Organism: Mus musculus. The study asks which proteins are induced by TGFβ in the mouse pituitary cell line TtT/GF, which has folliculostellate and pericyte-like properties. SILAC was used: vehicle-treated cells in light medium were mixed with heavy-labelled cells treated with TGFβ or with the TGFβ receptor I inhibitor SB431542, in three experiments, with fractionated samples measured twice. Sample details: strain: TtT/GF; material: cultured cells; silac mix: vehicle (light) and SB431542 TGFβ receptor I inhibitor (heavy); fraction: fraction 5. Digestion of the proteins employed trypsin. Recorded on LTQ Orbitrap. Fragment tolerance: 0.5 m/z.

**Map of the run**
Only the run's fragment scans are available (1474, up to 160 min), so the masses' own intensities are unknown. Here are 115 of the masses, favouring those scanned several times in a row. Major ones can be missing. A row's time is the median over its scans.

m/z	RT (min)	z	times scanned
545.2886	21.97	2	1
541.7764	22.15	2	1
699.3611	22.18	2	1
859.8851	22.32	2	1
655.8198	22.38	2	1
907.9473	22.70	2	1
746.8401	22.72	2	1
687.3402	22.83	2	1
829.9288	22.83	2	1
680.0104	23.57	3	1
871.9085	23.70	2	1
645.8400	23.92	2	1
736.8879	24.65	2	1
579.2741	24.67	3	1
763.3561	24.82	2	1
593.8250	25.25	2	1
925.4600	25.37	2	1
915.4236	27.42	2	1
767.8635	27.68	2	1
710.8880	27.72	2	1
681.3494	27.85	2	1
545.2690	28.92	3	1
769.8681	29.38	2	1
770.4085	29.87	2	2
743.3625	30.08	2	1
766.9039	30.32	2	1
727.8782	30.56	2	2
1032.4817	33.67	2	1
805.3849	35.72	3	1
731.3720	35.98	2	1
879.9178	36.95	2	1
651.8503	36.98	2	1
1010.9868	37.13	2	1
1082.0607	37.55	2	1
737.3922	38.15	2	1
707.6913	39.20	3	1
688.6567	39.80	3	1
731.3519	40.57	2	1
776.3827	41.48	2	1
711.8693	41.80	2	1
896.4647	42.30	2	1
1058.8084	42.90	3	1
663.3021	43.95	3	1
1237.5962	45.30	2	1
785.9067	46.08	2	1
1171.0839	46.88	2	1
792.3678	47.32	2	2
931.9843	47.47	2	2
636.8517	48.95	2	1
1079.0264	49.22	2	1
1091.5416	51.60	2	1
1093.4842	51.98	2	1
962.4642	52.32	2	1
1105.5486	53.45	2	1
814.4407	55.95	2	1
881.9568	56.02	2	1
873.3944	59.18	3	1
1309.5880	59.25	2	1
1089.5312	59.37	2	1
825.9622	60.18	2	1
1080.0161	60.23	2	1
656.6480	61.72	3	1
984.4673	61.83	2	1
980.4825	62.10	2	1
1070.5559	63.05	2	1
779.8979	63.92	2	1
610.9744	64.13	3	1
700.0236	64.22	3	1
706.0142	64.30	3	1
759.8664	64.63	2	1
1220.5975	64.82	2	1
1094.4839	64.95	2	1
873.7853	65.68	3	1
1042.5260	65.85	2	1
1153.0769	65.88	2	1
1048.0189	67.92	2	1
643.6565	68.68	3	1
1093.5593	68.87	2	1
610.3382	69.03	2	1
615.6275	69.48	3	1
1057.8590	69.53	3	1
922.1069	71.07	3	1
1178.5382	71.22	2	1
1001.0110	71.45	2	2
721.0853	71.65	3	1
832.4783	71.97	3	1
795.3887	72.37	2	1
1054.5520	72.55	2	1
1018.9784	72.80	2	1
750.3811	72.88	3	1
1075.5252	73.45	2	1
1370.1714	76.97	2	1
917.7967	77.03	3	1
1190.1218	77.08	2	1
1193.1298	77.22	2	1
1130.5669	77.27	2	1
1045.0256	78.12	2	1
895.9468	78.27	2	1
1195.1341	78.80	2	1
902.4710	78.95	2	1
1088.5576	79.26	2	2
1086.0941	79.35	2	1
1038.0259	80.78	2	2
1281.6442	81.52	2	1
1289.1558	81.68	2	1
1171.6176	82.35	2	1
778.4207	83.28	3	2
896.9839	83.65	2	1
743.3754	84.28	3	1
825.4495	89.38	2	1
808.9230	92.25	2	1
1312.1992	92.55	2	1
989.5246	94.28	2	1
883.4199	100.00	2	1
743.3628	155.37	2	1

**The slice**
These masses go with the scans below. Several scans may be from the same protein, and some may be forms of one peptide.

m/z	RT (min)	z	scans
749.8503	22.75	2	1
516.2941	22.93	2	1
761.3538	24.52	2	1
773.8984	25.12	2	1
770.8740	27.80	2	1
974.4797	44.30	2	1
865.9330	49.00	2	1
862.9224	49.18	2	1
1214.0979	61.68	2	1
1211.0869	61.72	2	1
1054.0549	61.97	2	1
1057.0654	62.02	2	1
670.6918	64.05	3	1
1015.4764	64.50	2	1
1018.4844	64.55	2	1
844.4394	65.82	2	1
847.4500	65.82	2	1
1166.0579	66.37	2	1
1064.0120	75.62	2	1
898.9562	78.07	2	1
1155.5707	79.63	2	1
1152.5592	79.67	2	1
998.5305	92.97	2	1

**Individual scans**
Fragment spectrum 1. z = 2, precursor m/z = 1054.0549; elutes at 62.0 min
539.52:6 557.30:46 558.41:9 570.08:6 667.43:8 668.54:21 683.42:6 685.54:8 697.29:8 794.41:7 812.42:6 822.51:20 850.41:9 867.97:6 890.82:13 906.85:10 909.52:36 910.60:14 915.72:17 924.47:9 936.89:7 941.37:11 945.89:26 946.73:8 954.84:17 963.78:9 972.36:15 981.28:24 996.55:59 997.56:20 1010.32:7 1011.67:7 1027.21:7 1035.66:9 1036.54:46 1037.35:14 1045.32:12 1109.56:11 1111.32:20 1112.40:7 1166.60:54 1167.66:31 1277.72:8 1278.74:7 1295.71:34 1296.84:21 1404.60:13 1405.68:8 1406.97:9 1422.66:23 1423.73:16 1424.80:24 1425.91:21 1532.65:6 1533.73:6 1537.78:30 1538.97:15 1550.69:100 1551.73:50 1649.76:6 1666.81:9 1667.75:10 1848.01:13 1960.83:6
Proposed peptides:
#1 AQQLELEEGLSSHQPSLIK (confidence 99%)
Protein: Utrophin (Utrn, E9Q6R7)
Fragment matches: 557.30 -> y5; 558.41 -> y5+i; 667.43 -> y6-H2O; 683.42 -> b6; 685.54 -> y6; 794.41 -> b7-H2O; 812.42 -> b7; 822.51 -> y7; 867.97 -> b16²⁺; 909.52 -> y8; 910.60 -> y8+i; 924.47 -> b8-NH3 or b17²⁺; 941.37 -> b8; 954.84 -> y17²⁺; 996.55 -> y9; 997.56 -> y9+i; 1045.32 -> p-H2O²⁺; 1109.56 -> y10; 1166.60 -> y11; 1167.66 -> y11+i; 1277.72 -> y12-H2O; 1295.71 -> y12; 1296.84 -> y12+i; 1404.60 -> b13-H2O; 1422.66 -> b13; 1423.73 -> b13+i; 1424.80 -> y13; 1425.91 -> y13+i; 1532.65 -> b14-H2O; 1537.78 -> y14; 1538.97 -> y14+i; 1550.69 -> b14; 1551.73 -> b14+i; 1649.76 -> y15-NH3; 1666.81 -> y15; 1667.75 -> y15+i; 1848.01 -> b17; 1960.83 -> b18

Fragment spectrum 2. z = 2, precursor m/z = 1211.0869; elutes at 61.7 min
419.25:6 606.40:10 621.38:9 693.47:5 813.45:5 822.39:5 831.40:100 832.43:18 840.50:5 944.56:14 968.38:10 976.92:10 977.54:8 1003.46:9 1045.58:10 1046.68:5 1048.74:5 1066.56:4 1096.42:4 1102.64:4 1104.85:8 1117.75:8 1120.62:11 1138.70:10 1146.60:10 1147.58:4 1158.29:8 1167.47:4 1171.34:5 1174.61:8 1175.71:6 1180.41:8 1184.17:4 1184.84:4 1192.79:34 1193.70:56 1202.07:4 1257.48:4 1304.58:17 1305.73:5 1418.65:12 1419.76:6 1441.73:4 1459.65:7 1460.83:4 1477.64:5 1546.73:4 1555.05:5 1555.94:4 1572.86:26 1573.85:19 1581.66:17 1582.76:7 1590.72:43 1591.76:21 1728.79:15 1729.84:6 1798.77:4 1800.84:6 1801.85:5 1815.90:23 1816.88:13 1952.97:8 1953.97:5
Proposed peptides:
#1 VINAAHSFYNGTTTLPISDEDR (confidence 99%)
Protein: GMP synthase [glutamine-hydrolyzing] (Gmps, Q3THK7)
Fragment matches: 419.25 -> y3; 606.40 -> b6; 621.38 -> y5; 693.47 -> b7; 813.45 -> y7-H2O; 822.39 -> b8-H2O; 831.40 -> y7; 832.43 -> y7+i; 840.50 -> b8; 944.56 -> y8; 976.92 -> y17²⁺; 1003.46 -> b9; 1045.58 -> y9; 1046.68 -> y9+i; 1117.75 -> b10; 1146.60 -> y10; 1147.58 -> y10+i; 1174.61 -> b11; 1175.71 -> b11+i; 1202.07 -> p-H2O²⁺; 1257.48 -> b12-H2O; 1304.58 -> y12; 1305.73 -> y12+i; 1418.65 -> y13; 1419.76 -> y13+i; 1459.65 -> b14-H2O; 1477.64 -> b14; 1572.86 -> b15-H2O; 1581.66 -> y14; 1582.76 -> y14+i; 1590.72 -> b15; 1591.76 -> b15+i; 1728.79 -> y15; 1729.84 -> y15+i; 1798.77 -> y16-NH3; 1800.84 -> b17; 1801.85 -> b17+i; 1815.90 -> y16; 1816.88 -> y16+i; 1952.97 -> y17; 1953.97 -> y17+i

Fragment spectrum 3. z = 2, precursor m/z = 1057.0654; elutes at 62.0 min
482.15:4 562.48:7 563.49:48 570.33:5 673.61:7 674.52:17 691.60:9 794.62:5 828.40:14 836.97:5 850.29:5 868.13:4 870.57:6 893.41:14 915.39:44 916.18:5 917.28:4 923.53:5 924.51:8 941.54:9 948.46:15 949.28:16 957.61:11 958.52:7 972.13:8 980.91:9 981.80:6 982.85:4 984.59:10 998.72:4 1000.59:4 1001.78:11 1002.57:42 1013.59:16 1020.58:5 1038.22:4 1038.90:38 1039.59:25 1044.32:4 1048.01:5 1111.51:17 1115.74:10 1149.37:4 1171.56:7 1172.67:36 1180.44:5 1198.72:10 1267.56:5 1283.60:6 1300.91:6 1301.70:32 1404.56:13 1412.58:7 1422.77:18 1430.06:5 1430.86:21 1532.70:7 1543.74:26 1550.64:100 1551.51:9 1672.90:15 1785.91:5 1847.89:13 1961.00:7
Against scan 1, this peptide measures about 6.02 Da heavier. The peaks in common include that scan's b8, b13, b14, b17 and b18. Moved by the same mass: scan 1's y5 to 563.49, y6 to 691.60, y7 to 828.40, y8 to 915.39, y9 to 1002.57.
Proposed peptides:
#1 AQQLELEEGLSSHQPSLIK[Label:13C(6)] (confidence 99%)
Protein: Utrophin (Utrn, E9Q6R7)
Fragment matches: 563.49 -> y5; 570.33 -> b5; 673.61 -> y6-H2O; 674.52 -> y6-NH3; 691.60 -> y6; 828.40 -> y7; 836.97 -> y15²⁺; 893.41 -> y16²⁺; 915.39 -> y8; 923.53 -> b8-H2O; 924.51 -> b8-NH3; 941.54 -> b8; 948.46 -> y17-H2O²⁺; 957.61 -> y17²⁺; 980.91 -> b18²⁺; 984.59 -> y9-H2O; 1002.57 -> y9; 1048.01 -> p-H2O²⁺; 1111.51 -> b10; 1115.74 -> y10; 1172.67 -> y11; 1180.44 -> b11-H2O; 1198.72 -> b11; 1267.56 -> b12-H2O; 1283.60 -> y12-H2O; 1301.70 -> y12; 1404.56 -> b13-H2O; 1422.77 -> b13; 1430.86 -> y13; 1532.70 -> b14-H2O; 1543.74 -> y14; 1550.64 -> b14; 1551.51 -> b14+i; 1672.90 -> y15; 1785.91 -> y16; 1847.89 -> b17; 1961.00 -> b18

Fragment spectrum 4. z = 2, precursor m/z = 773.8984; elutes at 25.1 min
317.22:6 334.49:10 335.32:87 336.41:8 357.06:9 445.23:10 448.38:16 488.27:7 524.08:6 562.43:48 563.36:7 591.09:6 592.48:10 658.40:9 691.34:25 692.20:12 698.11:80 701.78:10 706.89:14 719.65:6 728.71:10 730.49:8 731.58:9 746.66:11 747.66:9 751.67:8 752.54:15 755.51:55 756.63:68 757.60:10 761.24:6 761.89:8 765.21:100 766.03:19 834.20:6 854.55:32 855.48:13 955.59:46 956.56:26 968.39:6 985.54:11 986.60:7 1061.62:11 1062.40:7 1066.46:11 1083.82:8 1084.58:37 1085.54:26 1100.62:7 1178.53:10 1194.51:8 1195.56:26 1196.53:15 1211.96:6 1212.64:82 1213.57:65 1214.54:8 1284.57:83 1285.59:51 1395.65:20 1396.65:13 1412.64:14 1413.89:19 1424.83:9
Proposed peptides:
#1 K[Label:13C(6)]QAEETYENIPGR[Label:13C(6)] (confidence 99%)
Protein: Importin-5 (Ipo5, Q8BKC5)
Fragment matches: 334.49 -> b3; 335.32 -> y3; 445.23 -> b4-H2O; 448.38 -> y4; 562.43 -> y5; 563.36 -> y5+i; 592.48 -> b5; 691.34 -> y6; 692.20 -> y6+i; 706.89 -> y12²⁺; 765.21 -> p-H2O²⁺; 854.55 -> y7; 855.48 -> y7+i; 955.59 -> y8; 956.56 -> y8+i; 968.39 -> b8-NH3; 985.54 -> b8; 986.60 -> b8+i; 1084.58 -> y9; 1085.54 -> y9+i; 1194.51 -> b10-H2O; 1195.56 -> b10-NH3 or y10-H2O; 1212.64 -> b10; 1284.57 -> y11; 1285.59 -> y11+i; 1395.65 -> y12-NH3; 1396.65 -> y12-NH3+i; 1412.64 -> y12

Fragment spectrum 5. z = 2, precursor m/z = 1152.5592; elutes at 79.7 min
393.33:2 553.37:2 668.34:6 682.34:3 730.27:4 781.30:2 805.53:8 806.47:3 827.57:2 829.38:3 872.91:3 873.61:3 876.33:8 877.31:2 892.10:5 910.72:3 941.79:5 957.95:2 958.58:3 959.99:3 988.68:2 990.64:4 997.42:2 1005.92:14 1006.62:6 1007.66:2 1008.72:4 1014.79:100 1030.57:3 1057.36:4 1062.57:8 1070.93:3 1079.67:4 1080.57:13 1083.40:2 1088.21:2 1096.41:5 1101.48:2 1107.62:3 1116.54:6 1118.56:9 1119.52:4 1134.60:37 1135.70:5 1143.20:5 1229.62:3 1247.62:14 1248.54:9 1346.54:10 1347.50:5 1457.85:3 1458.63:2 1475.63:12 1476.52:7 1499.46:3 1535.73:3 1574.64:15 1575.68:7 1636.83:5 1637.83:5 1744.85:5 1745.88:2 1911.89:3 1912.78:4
Proposed peptides:
#1 LYPWGIVEVENQAHC[Carbamidomethyl]DFVK (confidence 99%)
Protein: Septin-5 (Septin5, Q9Z2Q6)
Fragment matches: 393.33 -> y3; 668.34 -> y5; 730.27 -> b6; 805.53 -> y6; 806.47 -> y6+i; 829.38 -> b7; 872.91 -> y15²⁺; 876.33 -> y7; 877.31 -> y7+i; 958.58 -> b8; 1005.92 -> y17-H2O²⁺ or y17-NH3²⁺; 1014.79 -> y17²⁺; 1101.48 -> y9-NH3; 1118.56 -> y9; 1119.52 -> y9+i; 1229.62 -> y10-H2O; 1247.62 -> y10; 1248.54 -> y10+i; 1346.54 -> y11; 1347.50 -> y11+i; 1475.63 -> y12; 1476.52 -> y12+i; 1574.64 -> y13; 1575.68 -> y13+i; 1636.83 -> b14; 1637.83 -> b14+i; 1744.85 -> y15; 1745.88 -> y15+i; 1911.89 -> b16; 1912.78 -> y16-H2O

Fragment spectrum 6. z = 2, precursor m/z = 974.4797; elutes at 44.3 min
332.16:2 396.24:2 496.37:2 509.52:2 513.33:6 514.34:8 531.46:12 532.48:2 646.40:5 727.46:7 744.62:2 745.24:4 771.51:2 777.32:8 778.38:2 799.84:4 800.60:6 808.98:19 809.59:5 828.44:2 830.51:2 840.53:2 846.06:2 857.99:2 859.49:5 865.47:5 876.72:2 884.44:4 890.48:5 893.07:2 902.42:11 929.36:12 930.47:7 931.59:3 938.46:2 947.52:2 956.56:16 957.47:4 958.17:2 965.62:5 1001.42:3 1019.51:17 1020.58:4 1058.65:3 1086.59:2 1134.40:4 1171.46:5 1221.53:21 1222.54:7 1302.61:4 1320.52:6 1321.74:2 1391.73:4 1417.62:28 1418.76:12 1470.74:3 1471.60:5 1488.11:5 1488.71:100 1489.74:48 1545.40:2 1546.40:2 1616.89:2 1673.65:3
Proposed peptides:
#1 SMIKPAVSDEIMDQQQK (confidence 99%)
Protein: Advillin (Avil, O88398)
Fragment matches: 332.16 -> b3; 513.33 -> y4-H2O; 514.34 -> y4-NH3; 531.46 -> y4; 532.48 -> y4+i; 646.40 -> y5; 727.46 -> b7; 777.32 -> y6; 778.38 -> y6+i; 808.98 -> y14²⁺; 865.47 -> y15²⁺; 890.48 -> y7; 929.36 -> b9; 930.47 -> b9+i; 965.62 -> p-H2O²⁺; 1001.42 -> y8-H2O; 1019.51 -> y8; 1020.58 -> y8+i; 1058.65 -> b10; 1134.40 -> y9; 1221.53 -> y10; 1222.54 -> y10+i; 1320.52 -> y11; 1391.73 -> y12; 1417.62 -> b13; 1418.76 -> b13+i; 1470.74 -> y13-H2O; 1471.60 -> y13-NH3; 1488.71 -> y13; 1489.74 -> y13+i; 1673.65 -> b15

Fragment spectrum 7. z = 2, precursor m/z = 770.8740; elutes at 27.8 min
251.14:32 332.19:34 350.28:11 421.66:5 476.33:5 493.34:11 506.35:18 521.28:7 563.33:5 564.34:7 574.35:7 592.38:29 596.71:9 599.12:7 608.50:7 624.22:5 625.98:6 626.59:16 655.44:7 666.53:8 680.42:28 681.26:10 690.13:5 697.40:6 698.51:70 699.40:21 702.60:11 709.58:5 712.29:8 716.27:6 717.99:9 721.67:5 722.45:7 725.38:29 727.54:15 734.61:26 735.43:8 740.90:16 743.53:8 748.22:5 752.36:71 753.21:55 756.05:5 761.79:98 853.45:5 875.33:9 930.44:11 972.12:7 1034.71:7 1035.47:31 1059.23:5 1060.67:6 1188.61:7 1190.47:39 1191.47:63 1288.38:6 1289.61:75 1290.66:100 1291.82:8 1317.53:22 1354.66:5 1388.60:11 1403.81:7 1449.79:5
Proposed peptides:
#1 HLVGVC[Carbamidomethyl]YTEEEAK[Label:13C(6)] (confidence 99%)
Protein: Cytochrome c1, heme protein, mitochondrial (Cyc1, Q9D0M3)
Fragment matches: 251.14 -> b2; 332.19 -> b3-H2O; 350.28 -> b3; 506.35 -> b5; 596.71 -> y10²⁺; 702.60 -> y12²⁺; 712.29 -> y6; 761.79 -> p-H2O²⁺; 875.33 -> y7; 930.44 -> b8; 1035.47 -> y8; 1188.61 -> b10; 1191.47 -> y10; 1289.61 -> a11; 1290.66 -> y11; 1291.82 -> y11+i; 1317.53 -> b11; 1388.60 -> b12; 1403.81 -> y12

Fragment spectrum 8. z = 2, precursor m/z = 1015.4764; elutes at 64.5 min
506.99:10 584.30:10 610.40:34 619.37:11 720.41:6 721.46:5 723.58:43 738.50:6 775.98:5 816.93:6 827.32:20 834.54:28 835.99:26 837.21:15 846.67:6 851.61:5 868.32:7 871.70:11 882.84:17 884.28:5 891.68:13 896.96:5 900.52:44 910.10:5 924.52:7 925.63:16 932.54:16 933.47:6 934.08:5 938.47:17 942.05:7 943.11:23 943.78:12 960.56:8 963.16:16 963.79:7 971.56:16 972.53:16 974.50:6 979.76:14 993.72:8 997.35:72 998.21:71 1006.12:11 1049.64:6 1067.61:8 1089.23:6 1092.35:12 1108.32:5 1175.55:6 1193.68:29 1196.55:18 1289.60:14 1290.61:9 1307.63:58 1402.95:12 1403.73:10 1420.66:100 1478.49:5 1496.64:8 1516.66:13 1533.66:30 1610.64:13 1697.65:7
Proposed peptides:
#1 MVEHILNTEENWNSWK (confidence 99%)
Protein: THO complex subunit 1 (Thoc1, Q8R3N6)
Fragment matches: 610.40 -> b5; 720.41 -> y5; 723.58 -> b6; 834.54 -> y6; 835.99 -> y13²⁺; 900.52 -> y14²⁺; 938.47 -> b8; 1049.64 -> b9-H2O; 1067.61 -> b9; 1092.35 -> y8; 1175.55 -> y9-H2O; 1193.68 -> y9; 1196.55 -> b10; 1289.60 -> y10-H2O; 1290.61 -> y10-H2O+i; 1307.63 -> y10; 1420.66 -> y11; 1478.49 -> b12-H2O; 1496.64 -> b12; 1516.66 -> y12-NH3; 1533.66 -> y12; 1610.64 -> b13; 1697.65 -> b14

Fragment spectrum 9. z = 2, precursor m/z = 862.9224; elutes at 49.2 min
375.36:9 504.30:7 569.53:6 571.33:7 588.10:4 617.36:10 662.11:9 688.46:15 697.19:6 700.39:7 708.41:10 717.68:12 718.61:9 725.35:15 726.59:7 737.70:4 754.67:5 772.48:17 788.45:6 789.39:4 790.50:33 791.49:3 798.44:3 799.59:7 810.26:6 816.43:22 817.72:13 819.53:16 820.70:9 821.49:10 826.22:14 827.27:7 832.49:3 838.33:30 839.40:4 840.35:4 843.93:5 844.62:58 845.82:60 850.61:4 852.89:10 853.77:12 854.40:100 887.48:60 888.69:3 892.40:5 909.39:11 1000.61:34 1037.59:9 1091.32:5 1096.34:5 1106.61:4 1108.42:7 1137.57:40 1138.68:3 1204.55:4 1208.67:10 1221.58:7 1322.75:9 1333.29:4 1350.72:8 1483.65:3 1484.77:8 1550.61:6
Proposed peptides:
#1 C[Carbamidomethyl]LENAHLAQALEAER (confidence 99%)
Protein: Myosin phosphatase Rho-interacting protein (Mprip, P97434)
Fragment matches: 375.36 -> y3; 504.30 -> y4; 569.53 -> y10²⁺; 571.33 -> b5-NH3; 617.36 -> y5; 662.11 -> y12²⁺; 688.46 -> y6; 708.41 -> b6-NH3; 725.35 -> b6; 798.44 -> y7-H2O; 816.43 -> y7; 821.49 -> b7-NH3; 838.33 -> b7; 839.40 -> b7+i; 854.40 -> p-H2O²⁺; 887.48 -> y8; 892.40 -> b8-NH3; 909.39 -> b8; 1000.61 -> y9; 1037.59 -> b9; 1108.42 -> b10; 1137.57 -> y10; 1138.68 -> y10+i; 1204.55 -> b11-NH3; 1208.67 -> y11; 1221.58 -> b11; 1322.75 -> y12; 1350.72 -> b12; 1550.61 -> b14

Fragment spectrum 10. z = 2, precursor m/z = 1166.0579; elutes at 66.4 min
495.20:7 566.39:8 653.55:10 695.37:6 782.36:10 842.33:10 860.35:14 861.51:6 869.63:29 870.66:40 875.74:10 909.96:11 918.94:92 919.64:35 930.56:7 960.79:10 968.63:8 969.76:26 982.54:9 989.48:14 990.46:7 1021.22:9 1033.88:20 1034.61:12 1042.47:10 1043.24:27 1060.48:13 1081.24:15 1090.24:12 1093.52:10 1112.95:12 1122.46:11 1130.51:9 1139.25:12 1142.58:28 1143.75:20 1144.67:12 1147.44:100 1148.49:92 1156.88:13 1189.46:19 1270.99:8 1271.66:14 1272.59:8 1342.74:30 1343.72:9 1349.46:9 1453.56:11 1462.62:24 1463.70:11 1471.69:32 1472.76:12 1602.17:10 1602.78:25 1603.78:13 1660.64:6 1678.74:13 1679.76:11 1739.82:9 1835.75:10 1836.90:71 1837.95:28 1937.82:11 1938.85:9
Proposed peptides:
#1 FVFTPHMEAEC[Carbamidomethyl]LSESTALQK[Label:13C(6)] (confidence 99%)
Protein: Fatty acid synthase (Fasn, P19096)
Fragment matches: 495.20 -> b4; 566.39 -> y5; 653.55 -> y6; 782.36 -> y7; 842.33 -> b7-H2O; 860.35 -> b7; 861.51 -> b7+i; 870.66 -> y15²⁺; 909.96 -> y16-H2O²⁺; 918.94 -> y16²⁺; 969.76 -> y17²⁺ or b17²⁺; 982.54 -> y9; 989.48 -> b8; 990.46 -> b8+i; 1042.47 -> b9-H2O; 1043.24 -> y18²⁺; 1060.48 -> b9; 1090.24 -> b19²⁺; 1142.58 -> y10; 1143.75 -> y10+i; 1156.88 -> p-H2O²⁺; 1189.46 -> b10; 1271.66 -> y11; 1272.59 -> y11+i; 1342.74 -> y12; 1343.72 -> y12+i; 1349.46 -> b11; 1462.62 -> b12; 1463.70 -> b12+i; 1471.69 -> y13; 1472.76 -> y13+i; 1602.78 -> y14; 1603.78 -> y14+i; 1660.64 -> b14-H2O; 1678.74 -> b14; 1679.76 -> b14+i; 1739.82 -> y15; 1836.90 -> y16; 1837.95 -> y16+i; 1937.82 -> b17 or y17

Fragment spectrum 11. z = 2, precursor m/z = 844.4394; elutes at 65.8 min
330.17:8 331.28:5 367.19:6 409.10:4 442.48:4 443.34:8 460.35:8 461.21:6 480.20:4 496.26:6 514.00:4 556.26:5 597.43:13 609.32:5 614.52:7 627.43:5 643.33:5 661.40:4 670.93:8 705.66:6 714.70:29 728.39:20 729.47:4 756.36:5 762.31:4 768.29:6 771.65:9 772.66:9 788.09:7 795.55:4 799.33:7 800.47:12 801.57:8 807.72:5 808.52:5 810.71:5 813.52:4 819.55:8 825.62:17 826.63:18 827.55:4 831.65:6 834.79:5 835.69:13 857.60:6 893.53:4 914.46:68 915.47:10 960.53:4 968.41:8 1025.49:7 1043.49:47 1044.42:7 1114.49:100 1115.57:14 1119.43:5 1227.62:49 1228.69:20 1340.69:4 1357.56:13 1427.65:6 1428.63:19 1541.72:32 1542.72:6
Proposed peptides:
#1 IFSIIAEGEMHEAIK (confidence 99%)
Protein: Importin-5 (Ipo5, Q8BKC5)
Fragment matches: 330.17 -> b3-H2O; 460.35 -> y4; 556.26 -> b5-H2O; 597.43 -> y5; 614.52 -> y11²⁺; 627.43 -> b6-H2O; 714.70 -> y13²⁺ or b13²⁺; 728.39 -> y6; 729.47 -> y6+i; 756.36 -> b7-H2O; 771.65 -> b14²⁺; 788.09 -> y14²⁺; 813.52 -> b8-H2O; 831.65 -> b8; 835.69 -> p-H2O²⁺; 857.60 -> y7; 914.46 -> y8; 915.47 -> y8+i; 960.53 -> b9; 1025.49 -> y9-H2O; 1043.49 -> y9; 1044.42 -> y9+i; 1114.49 -> y10; 1115.57 -> y10+i; 1227.62 -> y11; 1340.69 -> y12; 1357.56 -> b12; 1427.65 -> y13; 1428.63 -> b13; 1541.72 -> b14; 1542.72 -> b14+i

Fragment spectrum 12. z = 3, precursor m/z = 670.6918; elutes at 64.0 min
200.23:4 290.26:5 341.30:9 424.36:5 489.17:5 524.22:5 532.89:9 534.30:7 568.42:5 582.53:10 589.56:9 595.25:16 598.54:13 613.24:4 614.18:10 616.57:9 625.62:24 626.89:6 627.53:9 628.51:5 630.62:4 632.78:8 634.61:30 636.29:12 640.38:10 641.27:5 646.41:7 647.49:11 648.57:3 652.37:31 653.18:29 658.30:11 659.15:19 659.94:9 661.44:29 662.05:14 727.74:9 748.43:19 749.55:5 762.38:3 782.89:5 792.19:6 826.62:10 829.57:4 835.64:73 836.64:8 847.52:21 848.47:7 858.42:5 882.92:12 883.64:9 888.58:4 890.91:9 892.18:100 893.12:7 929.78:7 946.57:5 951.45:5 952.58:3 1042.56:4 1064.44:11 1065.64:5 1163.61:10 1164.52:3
Proposed peptides:
#1 NLLSEHEQLVVTLEDHK[Label:13C(6)] (confidence 99%)
Protein: Golgi integral membrane protein 4 (Golim4, D3YVW2)
Fragment matches: 200.23 -> a2; 290.26 -> y2; 341.30 -> b3; 424.36 -> y7²⁺; 532.89 -> b9²⁺; 534.30 -> y4; 582.53 -> b10²⁺; 595.25 -> y15³⁺; 647.49 -> y5; 648.57 -> y5+i; 659.15 -> y11²⁺; 727.74 -> y12²⁺; 748.43 -> y6; 749.55 -> y6+i; 792.19 -> y13²⁺; 826.62 -> y14-H2O²⁺; 829.57 -> y7-H2O; 835.64 -> y14²⁺; 847.52 -> y7; 848.47 -> y7+i; 892.18 -> y15²⁺; 946.57 -> y8; 951.45 -> b8; 952.58 -> b8+i; 1064.44 -> b9; 1065.64 -> b9+i; 1163.61 -> b10; 1164.52 -> b10+i

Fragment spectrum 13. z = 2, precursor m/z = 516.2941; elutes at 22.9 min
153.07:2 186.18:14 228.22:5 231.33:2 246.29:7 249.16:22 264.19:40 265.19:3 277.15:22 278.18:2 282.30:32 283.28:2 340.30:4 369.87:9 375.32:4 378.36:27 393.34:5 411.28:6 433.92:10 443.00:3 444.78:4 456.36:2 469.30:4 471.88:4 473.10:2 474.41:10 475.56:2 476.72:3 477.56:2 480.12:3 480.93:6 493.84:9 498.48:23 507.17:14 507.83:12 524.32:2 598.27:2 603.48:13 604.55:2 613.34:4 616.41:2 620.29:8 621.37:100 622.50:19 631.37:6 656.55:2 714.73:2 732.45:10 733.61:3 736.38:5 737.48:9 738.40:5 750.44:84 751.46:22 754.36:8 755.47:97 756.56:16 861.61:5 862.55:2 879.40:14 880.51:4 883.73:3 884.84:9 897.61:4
Proposed peptides:
#1 FEK[Label:13C(6)]PLEEK[Label:13C(6)] (confidence 99%)
Protein: SERPINE1 mRNA-binding protein 1 (Serbp1, Q9CY58)
Fragment matches: 153.07 -> y1; 249.16 -> a2; 264.19 -> y2-H2O; 277.15 -> b2; 282.30 -> y2; 378.36 -> y6²⁺; 433.92 -> y7-H2O²⁺; 507.17 -> p-H2O²⁺; 524.32 -> y4; 621.37 -> y5; 622.50 -> y5+i; 732.45 -> b6-H2O; 733.61 -> b6-H2O+i; 737.48 -> y6-H2O; 750.44 -> b6; 751.46 -> b6+i; 755.47 -> y6; 756.56 -> y6+i; 861.61 -> b7-H2O; 879.40 -> b7; 880.51 -> b7+i

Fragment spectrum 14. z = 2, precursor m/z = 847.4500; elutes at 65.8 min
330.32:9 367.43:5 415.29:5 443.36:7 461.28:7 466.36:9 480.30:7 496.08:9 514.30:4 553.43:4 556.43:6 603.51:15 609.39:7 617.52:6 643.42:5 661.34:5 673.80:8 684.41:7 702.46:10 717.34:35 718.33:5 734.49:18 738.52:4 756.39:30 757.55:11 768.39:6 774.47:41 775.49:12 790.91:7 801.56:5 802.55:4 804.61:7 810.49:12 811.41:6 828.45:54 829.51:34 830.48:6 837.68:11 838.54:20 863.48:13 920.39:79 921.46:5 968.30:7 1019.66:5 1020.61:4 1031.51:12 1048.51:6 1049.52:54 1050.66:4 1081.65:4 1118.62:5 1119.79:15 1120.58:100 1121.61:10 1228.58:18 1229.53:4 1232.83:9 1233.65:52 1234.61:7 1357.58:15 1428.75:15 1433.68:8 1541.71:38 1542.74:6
Compared with scan 11, the neutral mass is about 6.02 Da heavier. The peaks in common include scan 11's b12, b13 and b14. Moved by the same mass: scan 11's y4 to 466.36, y5 to 603.51, y6 to 734.49, y7 to 863.48, y8 to 920.39.
Proposed peptides:
#1 IFSIIAEGEMHEAIK[Label:13C(6)] (confidence 99%)
Protein: Importin-5 (Ipo5, Q8BKC5)
Fragment matches: 330.32 -> b3-H2O; 443.36 -> b4-H2O; 461.28 -> b4; 466.36 -> y4; 556.43 -> b5-H2O; 603.51 -> y5; 673.80 -> y12²⁺; 717.34 -> y13²⁺ or y6-NH3; 734.49 -> y6; 756.39 -> b7-H2O; 757.55 -> b7-H2O+i; 774.47 -> b7; 775.49 -> b7+i; 790.91 -> y14²⁺; 838.54 -> p-H2O²⁺; 863.48 -> y7; 920.39 -> y8; 921.46 -> y8+i; 1031.51 -> y9-H2O; 1049.52 -> y9; 1050.66 -> y9+i; 1120.58 -> y10; 1121.61 -> y10+i; 1228.58 -> b11; 1229.53 -> b11+i; 1233.65 -> y11; 1234.61 -> y11+i; 1357.58 -> b12; 1428.75 -> b13; 1433.68 -> y13; 1541.71 -> b14; 1542.74 -> b14+i

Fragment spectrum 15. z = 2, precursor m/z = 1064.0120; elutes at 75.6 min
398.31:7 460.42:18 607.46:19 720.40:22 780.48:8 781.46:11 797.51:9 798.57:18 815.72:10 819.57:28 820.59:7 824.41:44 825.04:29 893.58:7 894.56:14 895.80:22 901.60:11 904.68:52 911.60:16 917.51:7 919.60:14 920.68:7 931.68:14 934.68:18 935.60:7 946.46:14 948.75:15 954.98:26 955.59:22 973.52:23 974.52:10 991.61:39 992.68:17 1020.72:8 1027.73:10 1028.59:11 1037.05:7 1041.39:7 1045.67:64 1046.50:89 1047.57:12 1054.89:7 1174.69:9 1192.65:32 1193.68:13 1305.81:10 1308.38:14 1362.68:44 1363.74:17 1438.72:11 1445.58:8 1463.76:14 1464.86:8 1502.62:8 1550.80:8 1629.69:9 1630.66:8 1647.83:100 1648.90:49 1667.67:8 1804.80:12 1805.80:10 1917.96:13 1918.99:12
Proposed peptides:
#1 SMTC[Carbamidomethyl]PSTGLEEDVLFHIGK[Label:13C(6)] (confidence 99%)
Protein: 2-oxoglutarate dehydrogenase complex component E1 (Ogdh, Q60597)
Fragment matches: 460.42 -> y4; 607.46 -> y5; 720.40 -> y6; 819.57 -> y7; 820.59 -> y7+i; 824.41 -> y15²⁺; 904.68 -> y16²⁺; 934.68 -> y8; 954.98 -> y17²⁺; 1020.72 -> y18²⁺; 1046.50 -> b10-H2O; 1047.57 -> b10-H2O+i; 1054.89 -> p-H2O²⁺; 1174.69 -> y10-H2O; 1192.65 -> y10; 1193.68 -> y10+i; 1305.81 -> y11; 1308.38 -> b12; 1362.68 -> y12; 1363.74 -> y12+i; 1445.58 -> y13-H2O; 1463.76 -> y13; 1464.86 -> y13+i; 1502.62 -> b14-H2O; 1550.80 -> y14; 1647.83 -> y15; 1648.90 -> y15+i; 1667.67 -> b15; 1804.80 -> b16; 1805.80 -> b16+i; 1917.96 -> b17; 1918.99 -> b17+i

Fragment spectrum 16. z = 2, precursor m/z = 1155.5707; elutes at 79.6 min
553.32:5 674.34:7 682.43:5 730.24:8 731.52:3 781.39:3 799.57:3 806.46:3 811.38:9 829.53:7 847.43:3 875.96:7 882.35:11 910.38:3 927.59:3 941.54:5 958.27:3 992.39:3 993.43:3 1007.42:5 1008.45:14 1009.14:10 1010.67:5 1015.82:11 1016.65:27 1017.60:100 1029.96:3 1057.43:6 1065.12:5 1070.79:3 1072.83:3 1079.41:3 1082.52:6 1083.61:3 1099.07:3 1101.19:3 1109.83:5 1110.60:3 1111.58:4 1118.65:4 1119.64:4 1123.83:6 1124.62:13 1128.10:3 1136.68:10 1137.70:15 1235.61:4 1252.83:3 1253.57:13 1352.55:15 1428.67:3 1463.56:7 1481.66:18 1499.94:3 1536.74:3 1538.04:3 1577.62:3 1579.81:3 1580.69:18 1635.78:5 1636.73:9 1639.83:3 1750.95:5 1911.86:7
Against scan 5, this peptide measures about 6.02 Da heavier. Shared peaks include that scan's b6, b7, b14 and b16. Shifted by that mass: that scan's y5 to 674.34, y7 to 882.35, y9 to 1124.62, y10 to 1253.57, y11 to 1352.55.
Proposed peptides:
#1 LYPWGIVEVENQAHC[Carbamidomethyl]DFVK[Label:13C(6)] (confidence 99%)
Protein: Septin-5 (Septin5, Q9Z2Q6)
Fragment matches: 674.34 -> y5; 730.24 -> b6; 811.38 -> y6 or b7-H2O; 829.53 -> b7; 847.43 -> y14²⁺; 875.96 -> y15²⁺; 882.35 -> y7; 992.39 -> y8-H2O; 993.43 -> y8-NH3; 1008.45 -> y17-H2O²⁺; 1017.60 -> y17²⁺; 1057.43 -> b9; 1099.07 -> y18²⁺; 1124.62 -> y9; 1235.61 -> y10-H2O; 1253.57 -> y10; 1352.55 -> y11; 1428.67 -> b12; 1463.56 -> y12-H2O; 1481.66 -> y12; 1580.69 -> y13; 1636.73 -> b14; 1750.95 -> y15; 1911.86 -> b16

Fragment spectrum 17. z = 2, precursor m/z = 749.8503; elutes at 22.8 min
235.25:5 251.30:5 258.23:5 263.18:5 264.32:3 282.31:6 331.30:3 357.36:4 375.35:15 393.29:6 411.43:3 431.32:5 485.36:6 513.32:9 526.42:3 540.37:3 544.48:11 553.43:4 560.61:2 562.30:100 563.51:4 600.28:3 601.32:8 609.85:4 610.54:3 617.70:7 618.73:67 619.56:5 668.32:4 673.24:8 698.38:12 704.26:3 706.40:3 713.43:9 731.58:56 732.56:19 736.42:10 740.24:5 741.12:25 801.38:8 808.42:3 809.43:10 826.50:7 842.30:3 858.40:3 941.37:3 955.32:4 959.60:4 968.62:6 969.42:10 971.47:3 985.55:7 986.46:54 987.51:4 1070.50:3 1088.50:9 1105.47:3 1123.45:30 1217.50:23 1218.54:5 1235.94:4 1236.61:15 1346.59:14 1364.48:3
Proposed peptides:
#1 YVLHC[Carbamidomethyl]QGTEEEK[Label:13C(6)] (confidence 99%)
Protein: Eukaryotic peptide chain release factor subunit 1 (Etf1, Q8BWY3)
Fragment matches: 235.25 -> a2; 263.18 -> b2; 282.31 -> y2; 393.29 -> y3-H2O; 485.36 -> a4; 513.32 -> b4; 540.37 -> y4; 562.30 -> y9²⁺; 618.73 -> y10²⁺; 668.32 -> y11²⁺; 673.24 -> b5; 698.38 -> y6; 741.12 -> p-H2O²⁺; 801.38 -> b6; 808.42 -> y7-H2O; 809.43 -> y7-NH3; 826.50 -> y7; 858.40 -> b7; 941.37 -> b8-H2O; 959.60 -> b8; 969.42 -> y8-NH3; 986.46 -> y8; 987.51 -> y8+i; 1070.50 -> b9-H2O; 1088.50 -> b9; 1105.47 -> y9-H2O; 1123.45 -> y9; 1217.50 -> b10; 1236.61 -> y10; 1346.59 -> b11

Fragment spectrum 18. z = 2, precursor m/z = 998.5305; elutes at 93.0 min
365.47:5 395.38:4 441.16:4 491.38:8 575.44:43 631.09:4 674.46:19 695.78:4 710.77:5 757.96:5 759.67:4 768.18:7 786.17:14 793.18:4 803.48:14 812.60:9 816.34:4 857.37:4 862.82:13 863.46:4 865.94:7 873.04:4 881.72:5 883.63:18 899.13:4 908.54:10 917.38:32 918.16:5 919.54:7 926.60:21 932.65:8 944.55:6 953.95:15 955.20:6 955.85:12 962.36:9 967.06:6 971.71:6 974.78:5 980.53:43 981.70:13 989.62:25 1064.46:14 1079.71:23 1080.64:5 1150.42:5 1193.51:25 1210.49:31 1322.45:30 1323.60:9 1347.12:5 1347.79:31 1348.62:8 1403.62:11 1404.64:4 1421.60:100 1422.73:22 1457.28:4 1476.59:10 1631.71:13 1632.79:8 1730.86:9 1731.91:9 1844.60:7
Proposed peptides:
#1 ASITFEHMFEEVPIVIK[Label:13C(6)] (confidence 99%)
Protein: Eukaryotic translation initiation factor 3 subunit H (Eif3h, Q91WK2)
Fragment matches: 575.44 -> y5; 674.46 -> y6; 786.17 -> b7; 803.48 -> y7; 812.60 -> y13²⁺; 816.34 -> b14²⁺; 862.82 -> y14²⁺; 865.94 -> b15²⁺; 917.38 -> b8; 919.54 -> y15²⁺; 932.65 -> y8; 953.95 -> y16-H2O²⁺; 989.62 -> p-H2O²⁺; 1064.46 -> b9; 1079.71 -> y9; 1080.64 -> y9+i; 1193.51 -> b10; 1210.49 -> y10; 1322.45 -> b11; 1323.60 -> b11+i; 1347.79 -> y11; 1348.62 -> y11+i; 1403.62 -> b12-H2O; 1404.64 -> b12-H2O+i; 1421.60 -> b12; 1422.73 -> b12+i; 1476.59 -> y12; 1631.71 -> b14; 1632.79 -> b14+i; 1730.86 -> b15; 1731.91 -> b15+i

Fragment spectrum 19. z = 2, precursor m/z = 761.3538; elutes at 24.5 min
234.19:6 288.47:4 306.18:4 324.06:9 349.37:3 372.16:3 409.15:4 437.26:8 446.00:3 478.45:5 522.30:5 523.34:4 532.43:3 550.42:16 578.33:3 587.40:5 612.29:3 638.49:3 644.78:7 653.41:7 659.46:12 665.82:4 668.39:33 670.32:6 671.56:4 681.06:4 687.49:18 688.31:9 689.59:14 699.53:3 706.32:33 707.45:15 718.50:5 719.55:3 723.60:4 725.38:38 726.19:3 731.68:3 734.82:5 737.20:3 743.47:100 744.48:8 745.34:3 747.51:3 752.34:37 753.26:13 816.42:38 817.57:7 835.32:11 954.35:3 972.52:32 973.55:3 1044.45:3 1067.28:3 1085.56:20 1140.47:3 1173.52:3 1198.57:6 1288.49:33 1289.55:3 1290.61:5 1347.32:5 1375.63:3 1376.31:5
Proposed peptides:
#1 GEHLLHEPMEDSK (confidence 99%)
Protein: Utrophin (Utrn, E9Q6R7)
Fragment matches: 234.19 -> y2; 306.18 -> b3-H2O; 324.06 -> b3; 437.26 -> b4; 522.30 -> a5; 532.43 -> b5-H2O; 550.42 -> b5; 659.46 -> y11-H2O²⁺ or a6; 668.39 -> y11²⁺; 687.49 -> b6; 706.32 -> y6; 707.45 -> y6+i; 752.34 -> p-H2O²⁺; 816.42 -> b7; 817.57 -> b7+i; 835.32 -> y7; 954.35 -> y8-H2O; 972.52 -> y8; 973.55 -> y8+i; 1044.45 -> b9; 1085.56 -> y9; 1173.52 -> b10; 1198.57 -> y10; 1288.49 -> b11; 1289.55 -> b11+i; 1375.63 -> b12

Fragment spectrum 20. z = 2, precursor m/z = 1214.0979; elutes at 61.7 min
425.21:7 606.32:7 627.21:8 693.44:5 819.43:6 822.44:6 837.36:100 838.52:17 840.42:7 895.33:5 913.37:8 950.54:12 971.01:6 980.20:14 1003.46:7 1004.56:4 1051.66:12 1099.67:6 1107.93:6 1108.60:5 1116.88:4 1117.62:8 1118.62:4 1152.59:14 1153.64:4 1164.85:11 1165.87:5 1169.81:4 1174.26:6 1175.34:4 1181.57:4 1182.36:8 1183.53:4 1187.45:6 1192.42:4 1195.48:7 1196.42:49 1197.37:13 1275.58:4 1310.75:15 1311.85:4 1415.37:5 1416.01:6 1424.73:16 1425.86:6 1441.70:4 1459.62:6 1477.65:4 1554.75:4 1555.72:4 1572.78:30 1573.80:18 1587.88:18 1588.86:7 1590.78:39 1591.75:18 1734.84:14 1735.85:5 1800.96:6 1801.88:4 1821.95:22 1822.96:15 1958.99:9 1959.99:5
Compared with scan 2, this peptide measures about 6.02 Da heavier. The peaks in common include scan 2's b6, b7, b8, b9, b10, b14, b15 and b17. Shifted by that mass: scan 2's y3 to 425.21, y5 to 627.21, y7 to 837.36, y8 to 950.54, y9 to 1051.66.
Proposed peptides:
#1 VINAAHSFYNGTTTLPISDEDR[Label:13C(6)] (confidence 99%)
Protein: GMP synthase [glutamine-hydrolyzing] (Gmps, Q3THK7)
Fragment matches: 425.21 -> y3; 606.32 -> b6; 627.21 -> y5; 693.44 -> b7; 819.43 -> y7-H2O; 822.44 -> b8-H2O; 837.36 -> y7; 838.52 -> y7+i; 840.42 -> b8; 950.54 -> y8; 971.01 -> y17-H2O²⁺; 980.20 -> y17²⁺; 1003.46 -> b9; 1004.56 -> b9+i; 1051.66 -> y9; 1099.67 -> b10-H2O; 1117.62 -> b10; 1118.62 -> b10+i; 1152.59 -> y10; 1153.64 -> y10+i; 1164.85 -> y21²⁺; 1275.58 -> b12; 1310.75 -> y12; 1311.85 -> y12+i; 1424.73 -> y13; 1425.86 -> y13+i; 1477.65 -> b14; 1572.78 -> b15-H2O; 1587.88 -> y14; 1588.86 -> y14+i; 1590.78 -> b15; 1591.75 -> b15+i; 1734.84 -> y15; 1735.85 -> y15+i; 1800.96 -> b17; 1801.88 -> b17+i; 1821.95 -> y16; 1822.96 -> y16+i; 1958.99 -> y17; 1959.99 -> y17+i

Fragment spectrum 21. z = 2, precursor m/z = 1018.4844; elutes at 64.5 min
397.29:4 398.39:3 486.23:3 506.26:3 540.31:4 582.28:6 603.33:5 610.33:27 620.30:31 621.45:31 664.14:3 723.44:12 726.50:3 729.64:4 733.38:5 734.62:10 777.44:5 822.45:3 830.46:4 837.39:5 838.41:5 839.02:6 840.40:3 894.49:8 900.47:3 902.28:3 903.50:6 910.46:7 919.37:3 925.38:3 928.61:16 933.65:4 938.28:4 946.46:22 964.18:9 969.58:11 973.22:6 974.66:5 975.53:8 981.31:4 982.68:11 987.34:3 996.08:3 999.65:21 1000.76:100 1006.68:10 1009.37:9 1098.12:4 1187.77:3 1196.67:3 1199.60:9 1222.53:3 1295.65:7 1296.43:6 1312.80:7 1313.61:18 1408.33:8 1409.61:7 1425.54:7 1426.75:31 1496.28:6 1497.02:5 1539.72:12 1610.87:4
Compared with scan 8, the neutral mass is about 6.02 Da heavier. Recurring here: scan 8's b5, b6, b10 and b13. Moved by the same mass: scan 8's y5 to 726.50, y6 to 840.40, y9 to 1199.60, y10 to 1313.61, y11 to 1426.75.
Proposed peptides:
#1 MVEHILNTEENWNSWK[Label:13C(6)] (confidence 99%)
Protein: THO complex subunit 1 (Thoc1, Q8R3N6)
Fragment matches: 540.31 -> y4; 582.28 -> a5; 610.33 -> b5; 723.44 -> b6; 726.50 -> y5; 822.45 -> y6-H2O; 837.39 -> b7; 839.02 -> y13²⁺; 840.40 -> y6; 894.49 -> y14-H2O²⁺; 903.50 -> y14²⁺; 969.58 -> y7; 1009.37 -> p-H2O²⁺; 1196.67 -> b10; 1199.60 -> y9; 1295.65 -> y10-H2O; 1313.61 -> y10; 1409.61 -> y11-NH3; 1426.75 -> y11; 1539.72 -> y12; 1610.87 -> b13

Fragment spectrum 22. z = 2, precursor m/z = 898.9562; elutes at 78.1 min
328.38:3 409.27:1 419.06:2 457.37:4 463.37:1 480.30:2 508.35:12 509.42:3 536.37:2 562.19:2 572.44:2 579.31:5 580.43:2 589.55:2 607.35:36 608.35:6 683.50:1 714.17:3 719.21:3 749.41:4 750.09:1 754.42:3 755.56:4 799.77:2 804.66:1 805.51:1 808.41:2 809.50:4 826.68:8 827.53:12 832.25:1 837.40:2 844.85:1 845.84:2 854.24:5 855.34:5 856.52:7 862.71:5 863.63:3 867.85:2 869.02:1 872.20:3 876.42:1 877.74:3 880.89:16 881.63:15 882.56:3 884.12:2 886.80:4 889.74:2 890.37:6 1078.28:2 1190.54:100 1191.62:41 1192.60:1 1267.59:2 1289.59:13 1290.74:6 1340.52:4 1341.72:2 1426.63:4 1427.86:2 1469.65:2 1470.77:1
Proposed peptides:
#1 VAEAHVPNFIFDEFR[Label:13C(6)] (confidence 99%)
Protein: WASH complex subunit 5 (Washc5, Q8C2E7)
Fragment matches: 328.38 -> y2; 457.37 -> y3; 508.35 -> b5; 509.42 -> b5+i; 572.44 -> y4; 579.31 -> a6; 607.35 -> b6; 608.35 -> b6+i; 719.21 -> y5; 749.41 -> y12²⁺; 1190.54 -> y9; 1191.62 -> y9+i; 1289.59 -> y10; 1290.74 -> y10+i; 1340.52 -> b12; 1341.72 -> b12+i; 1426.63 -> y11; 1469.65 -> b13; 1470.77 -> b13+i

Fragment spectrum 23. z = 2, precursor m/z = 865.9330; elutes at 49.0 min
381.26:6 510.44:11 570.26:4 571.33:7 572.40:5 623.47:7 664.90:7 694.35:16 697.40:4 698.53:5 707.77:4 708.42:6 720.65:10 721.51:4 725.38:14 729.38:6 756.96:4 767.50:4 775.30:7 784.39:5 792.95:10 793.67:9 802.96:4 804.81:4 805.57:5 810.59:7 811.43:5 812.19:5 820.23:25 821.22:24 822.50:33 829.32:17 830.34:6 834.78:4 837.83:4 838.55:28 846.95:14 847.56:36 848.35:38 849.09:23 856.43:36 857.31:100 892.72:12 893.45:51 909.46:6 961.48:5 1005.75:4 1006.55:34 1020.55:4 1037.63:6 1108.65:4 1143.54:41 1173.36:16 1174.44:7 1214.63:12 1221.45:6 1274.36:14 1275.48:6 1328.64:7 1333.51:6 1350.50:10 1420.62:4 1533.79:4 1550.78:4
Relative to scan 9, this peptide measures about 6.02 Da heavier. Shared peaks include scan 9's b6, b7, b8, b9, b10, b11, b12 and b14. Moved by the same mass: that scan's y3 to 381.26, y4 to 510.44, y5 to 623.47, y6 to 694.35, y7 to 822.50.
Proposed peptides:
#1 C[Carbamidomethyl]LENAHLAQALEAER[Label:13C(6)] (confidence 99%)
Protein: Myosin phosphatase Rho-interacting protein (Mprip, P97434)
Fragment matches: 381.26 -> y3; 510.44 -> y4; 570.26 -> b5-H2O; 571.33 -> b5-NH3; 623.47 -> y5; 664.90 -> y12²⁺; 694.35 -> y6; 697.40 -> a6; 708.42 -> b6-NH3; 720.65 -> y13-H2O²⁺; 725.38 -> b6; 729.38 -> y13²⁺; 820.23 -> b7-H2O; 822.50 -> y7; 838.55 -> b7; 857.31 -> p-H2O²⁺; 893.45 -> y8; 909.46 -> b8; 1006.55 -> y9; 1020.55 -> b9-NH3; 1037.63 -> b9; 1108.65 -> b10; 1143.54 -> y10; 1214.63 -> y11; 1221.45 -> b11; 1328.64 -> y12; 1333.51 -> b12-NH3; 1350.50 -> b12; 1533.79 -> b14-NH3; 1550.78 -> b14

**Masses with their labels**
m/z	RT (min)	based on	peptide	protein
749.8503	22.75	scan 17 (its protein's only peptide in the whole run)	YVLHC[Carbamidomethyl]QGTEEEK[Label:13C(6)]	Etf1 (rests on one peptide)
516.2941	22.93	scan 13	FEK[Label:13C(6)]PLEEK[Label:13C(6)]	Serbp1
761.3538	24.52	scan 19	GEHLLHEPMEDSK	Utrn
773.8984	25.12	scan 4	K[Label:13C(6)]QAEETYENIPGR[Label:13C(6)]	Ipo5
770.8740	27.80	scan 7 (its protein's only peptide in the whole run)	HLVGVC[Carbamidomethyl]YTEEEAK[Label:13C(6)]	Cyc1 (rests on one peptide)
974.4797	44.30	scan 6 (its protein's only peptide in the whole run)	SMIKPAVSDEIMDQQQK	Avil (rests on one peptide)
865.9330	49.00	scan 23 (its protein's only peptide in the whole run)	C[Carbamidomethyl]LENAHLAQALEAER[Label:13C(6)]	Mprip (rests on one peptide)
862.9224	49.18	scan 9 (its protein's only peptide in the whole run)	C[Carbamidomethyl]LENAHLAQALEAER	Mprip (rests on one peptide)
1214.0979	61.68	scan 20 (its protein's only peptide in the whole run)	VINAAHSFYNGTTTLPISDEDR[Label:13C(6)]	Gmps (rests on one peptide)
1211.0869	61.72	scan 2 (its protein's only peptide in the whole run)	VINAAHSFYNGTTTLPISDEDR	Gmps (rests on one peptide)
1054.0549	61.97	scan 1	AQQLELEEGLSSHQPSLIK	Utrn
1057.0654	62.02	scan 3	AQQLELEEGLSSHQPSLIK[Label:13C(6)]	Utrn
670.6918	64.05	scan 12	NLLSEHEQLVVTLEDHK[Label:13C(6)]	Golim4
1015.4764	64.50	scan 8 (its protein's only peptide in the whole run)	MVEHILNTEENWNSWK	Thoc1 (rests on one peptide)
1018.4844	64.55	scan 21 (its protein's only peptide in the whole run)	MVEHILNTEENWNSWK[Label:13C(6)]	Thoc1 (rests on one peptide)
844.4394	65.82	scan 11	IFSIIAEGEMHEAIK	Ipo5
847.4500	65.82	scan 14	IFSIIAEGEMHEAIK[Label:13C(6)]	Ipo5
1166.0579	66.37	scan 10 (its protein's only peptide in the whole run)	FVFTPHMEAEC[Carbamidomethyl]LSESTALQK[Label:13C(6)]	Fasn (rests on one peptide)
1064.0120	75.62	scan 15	SMTC[Carbamidomethyl]PSTGLEEDVLFHIGK[Label:13C(6)]	Ogdh
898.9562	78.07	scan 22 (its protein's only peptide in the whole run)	VAEAHVPNFIFDEFR[Label:13C(6)]	Washc5 (rests on one peptide)
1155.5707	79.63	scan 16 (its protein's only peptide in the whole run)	LYPWGIVEVENQAHC[Carbamidomethyl]DFVK[Label:13C(6)]	Septin5 (rests on one peptide)
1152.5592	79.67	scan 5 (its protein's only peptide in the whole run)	LYPWGIVEVENQAHC[Carbamidomethyl]DFVK	Septin5 (rests on one peptide)
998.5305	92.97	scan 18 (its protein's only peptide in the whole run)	ASITFEHMFEEVPIVIK[Label:13C(6)]	Eif3h (rests on one peptide)

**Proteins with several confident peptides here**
- Scans 1, 3 and 19: 2 peptides of Utrophin (Utrn, E9Q6R7). These scans cover residues 1816-1828 and 2016-2034 of its 3430 residues.
- Scans 4, 11 and 14: 2 peptides of Importin-5 (Ipo5, Q8BKC5). These scans cover residues 27-39 and 1038-1052 of its 1097 residues.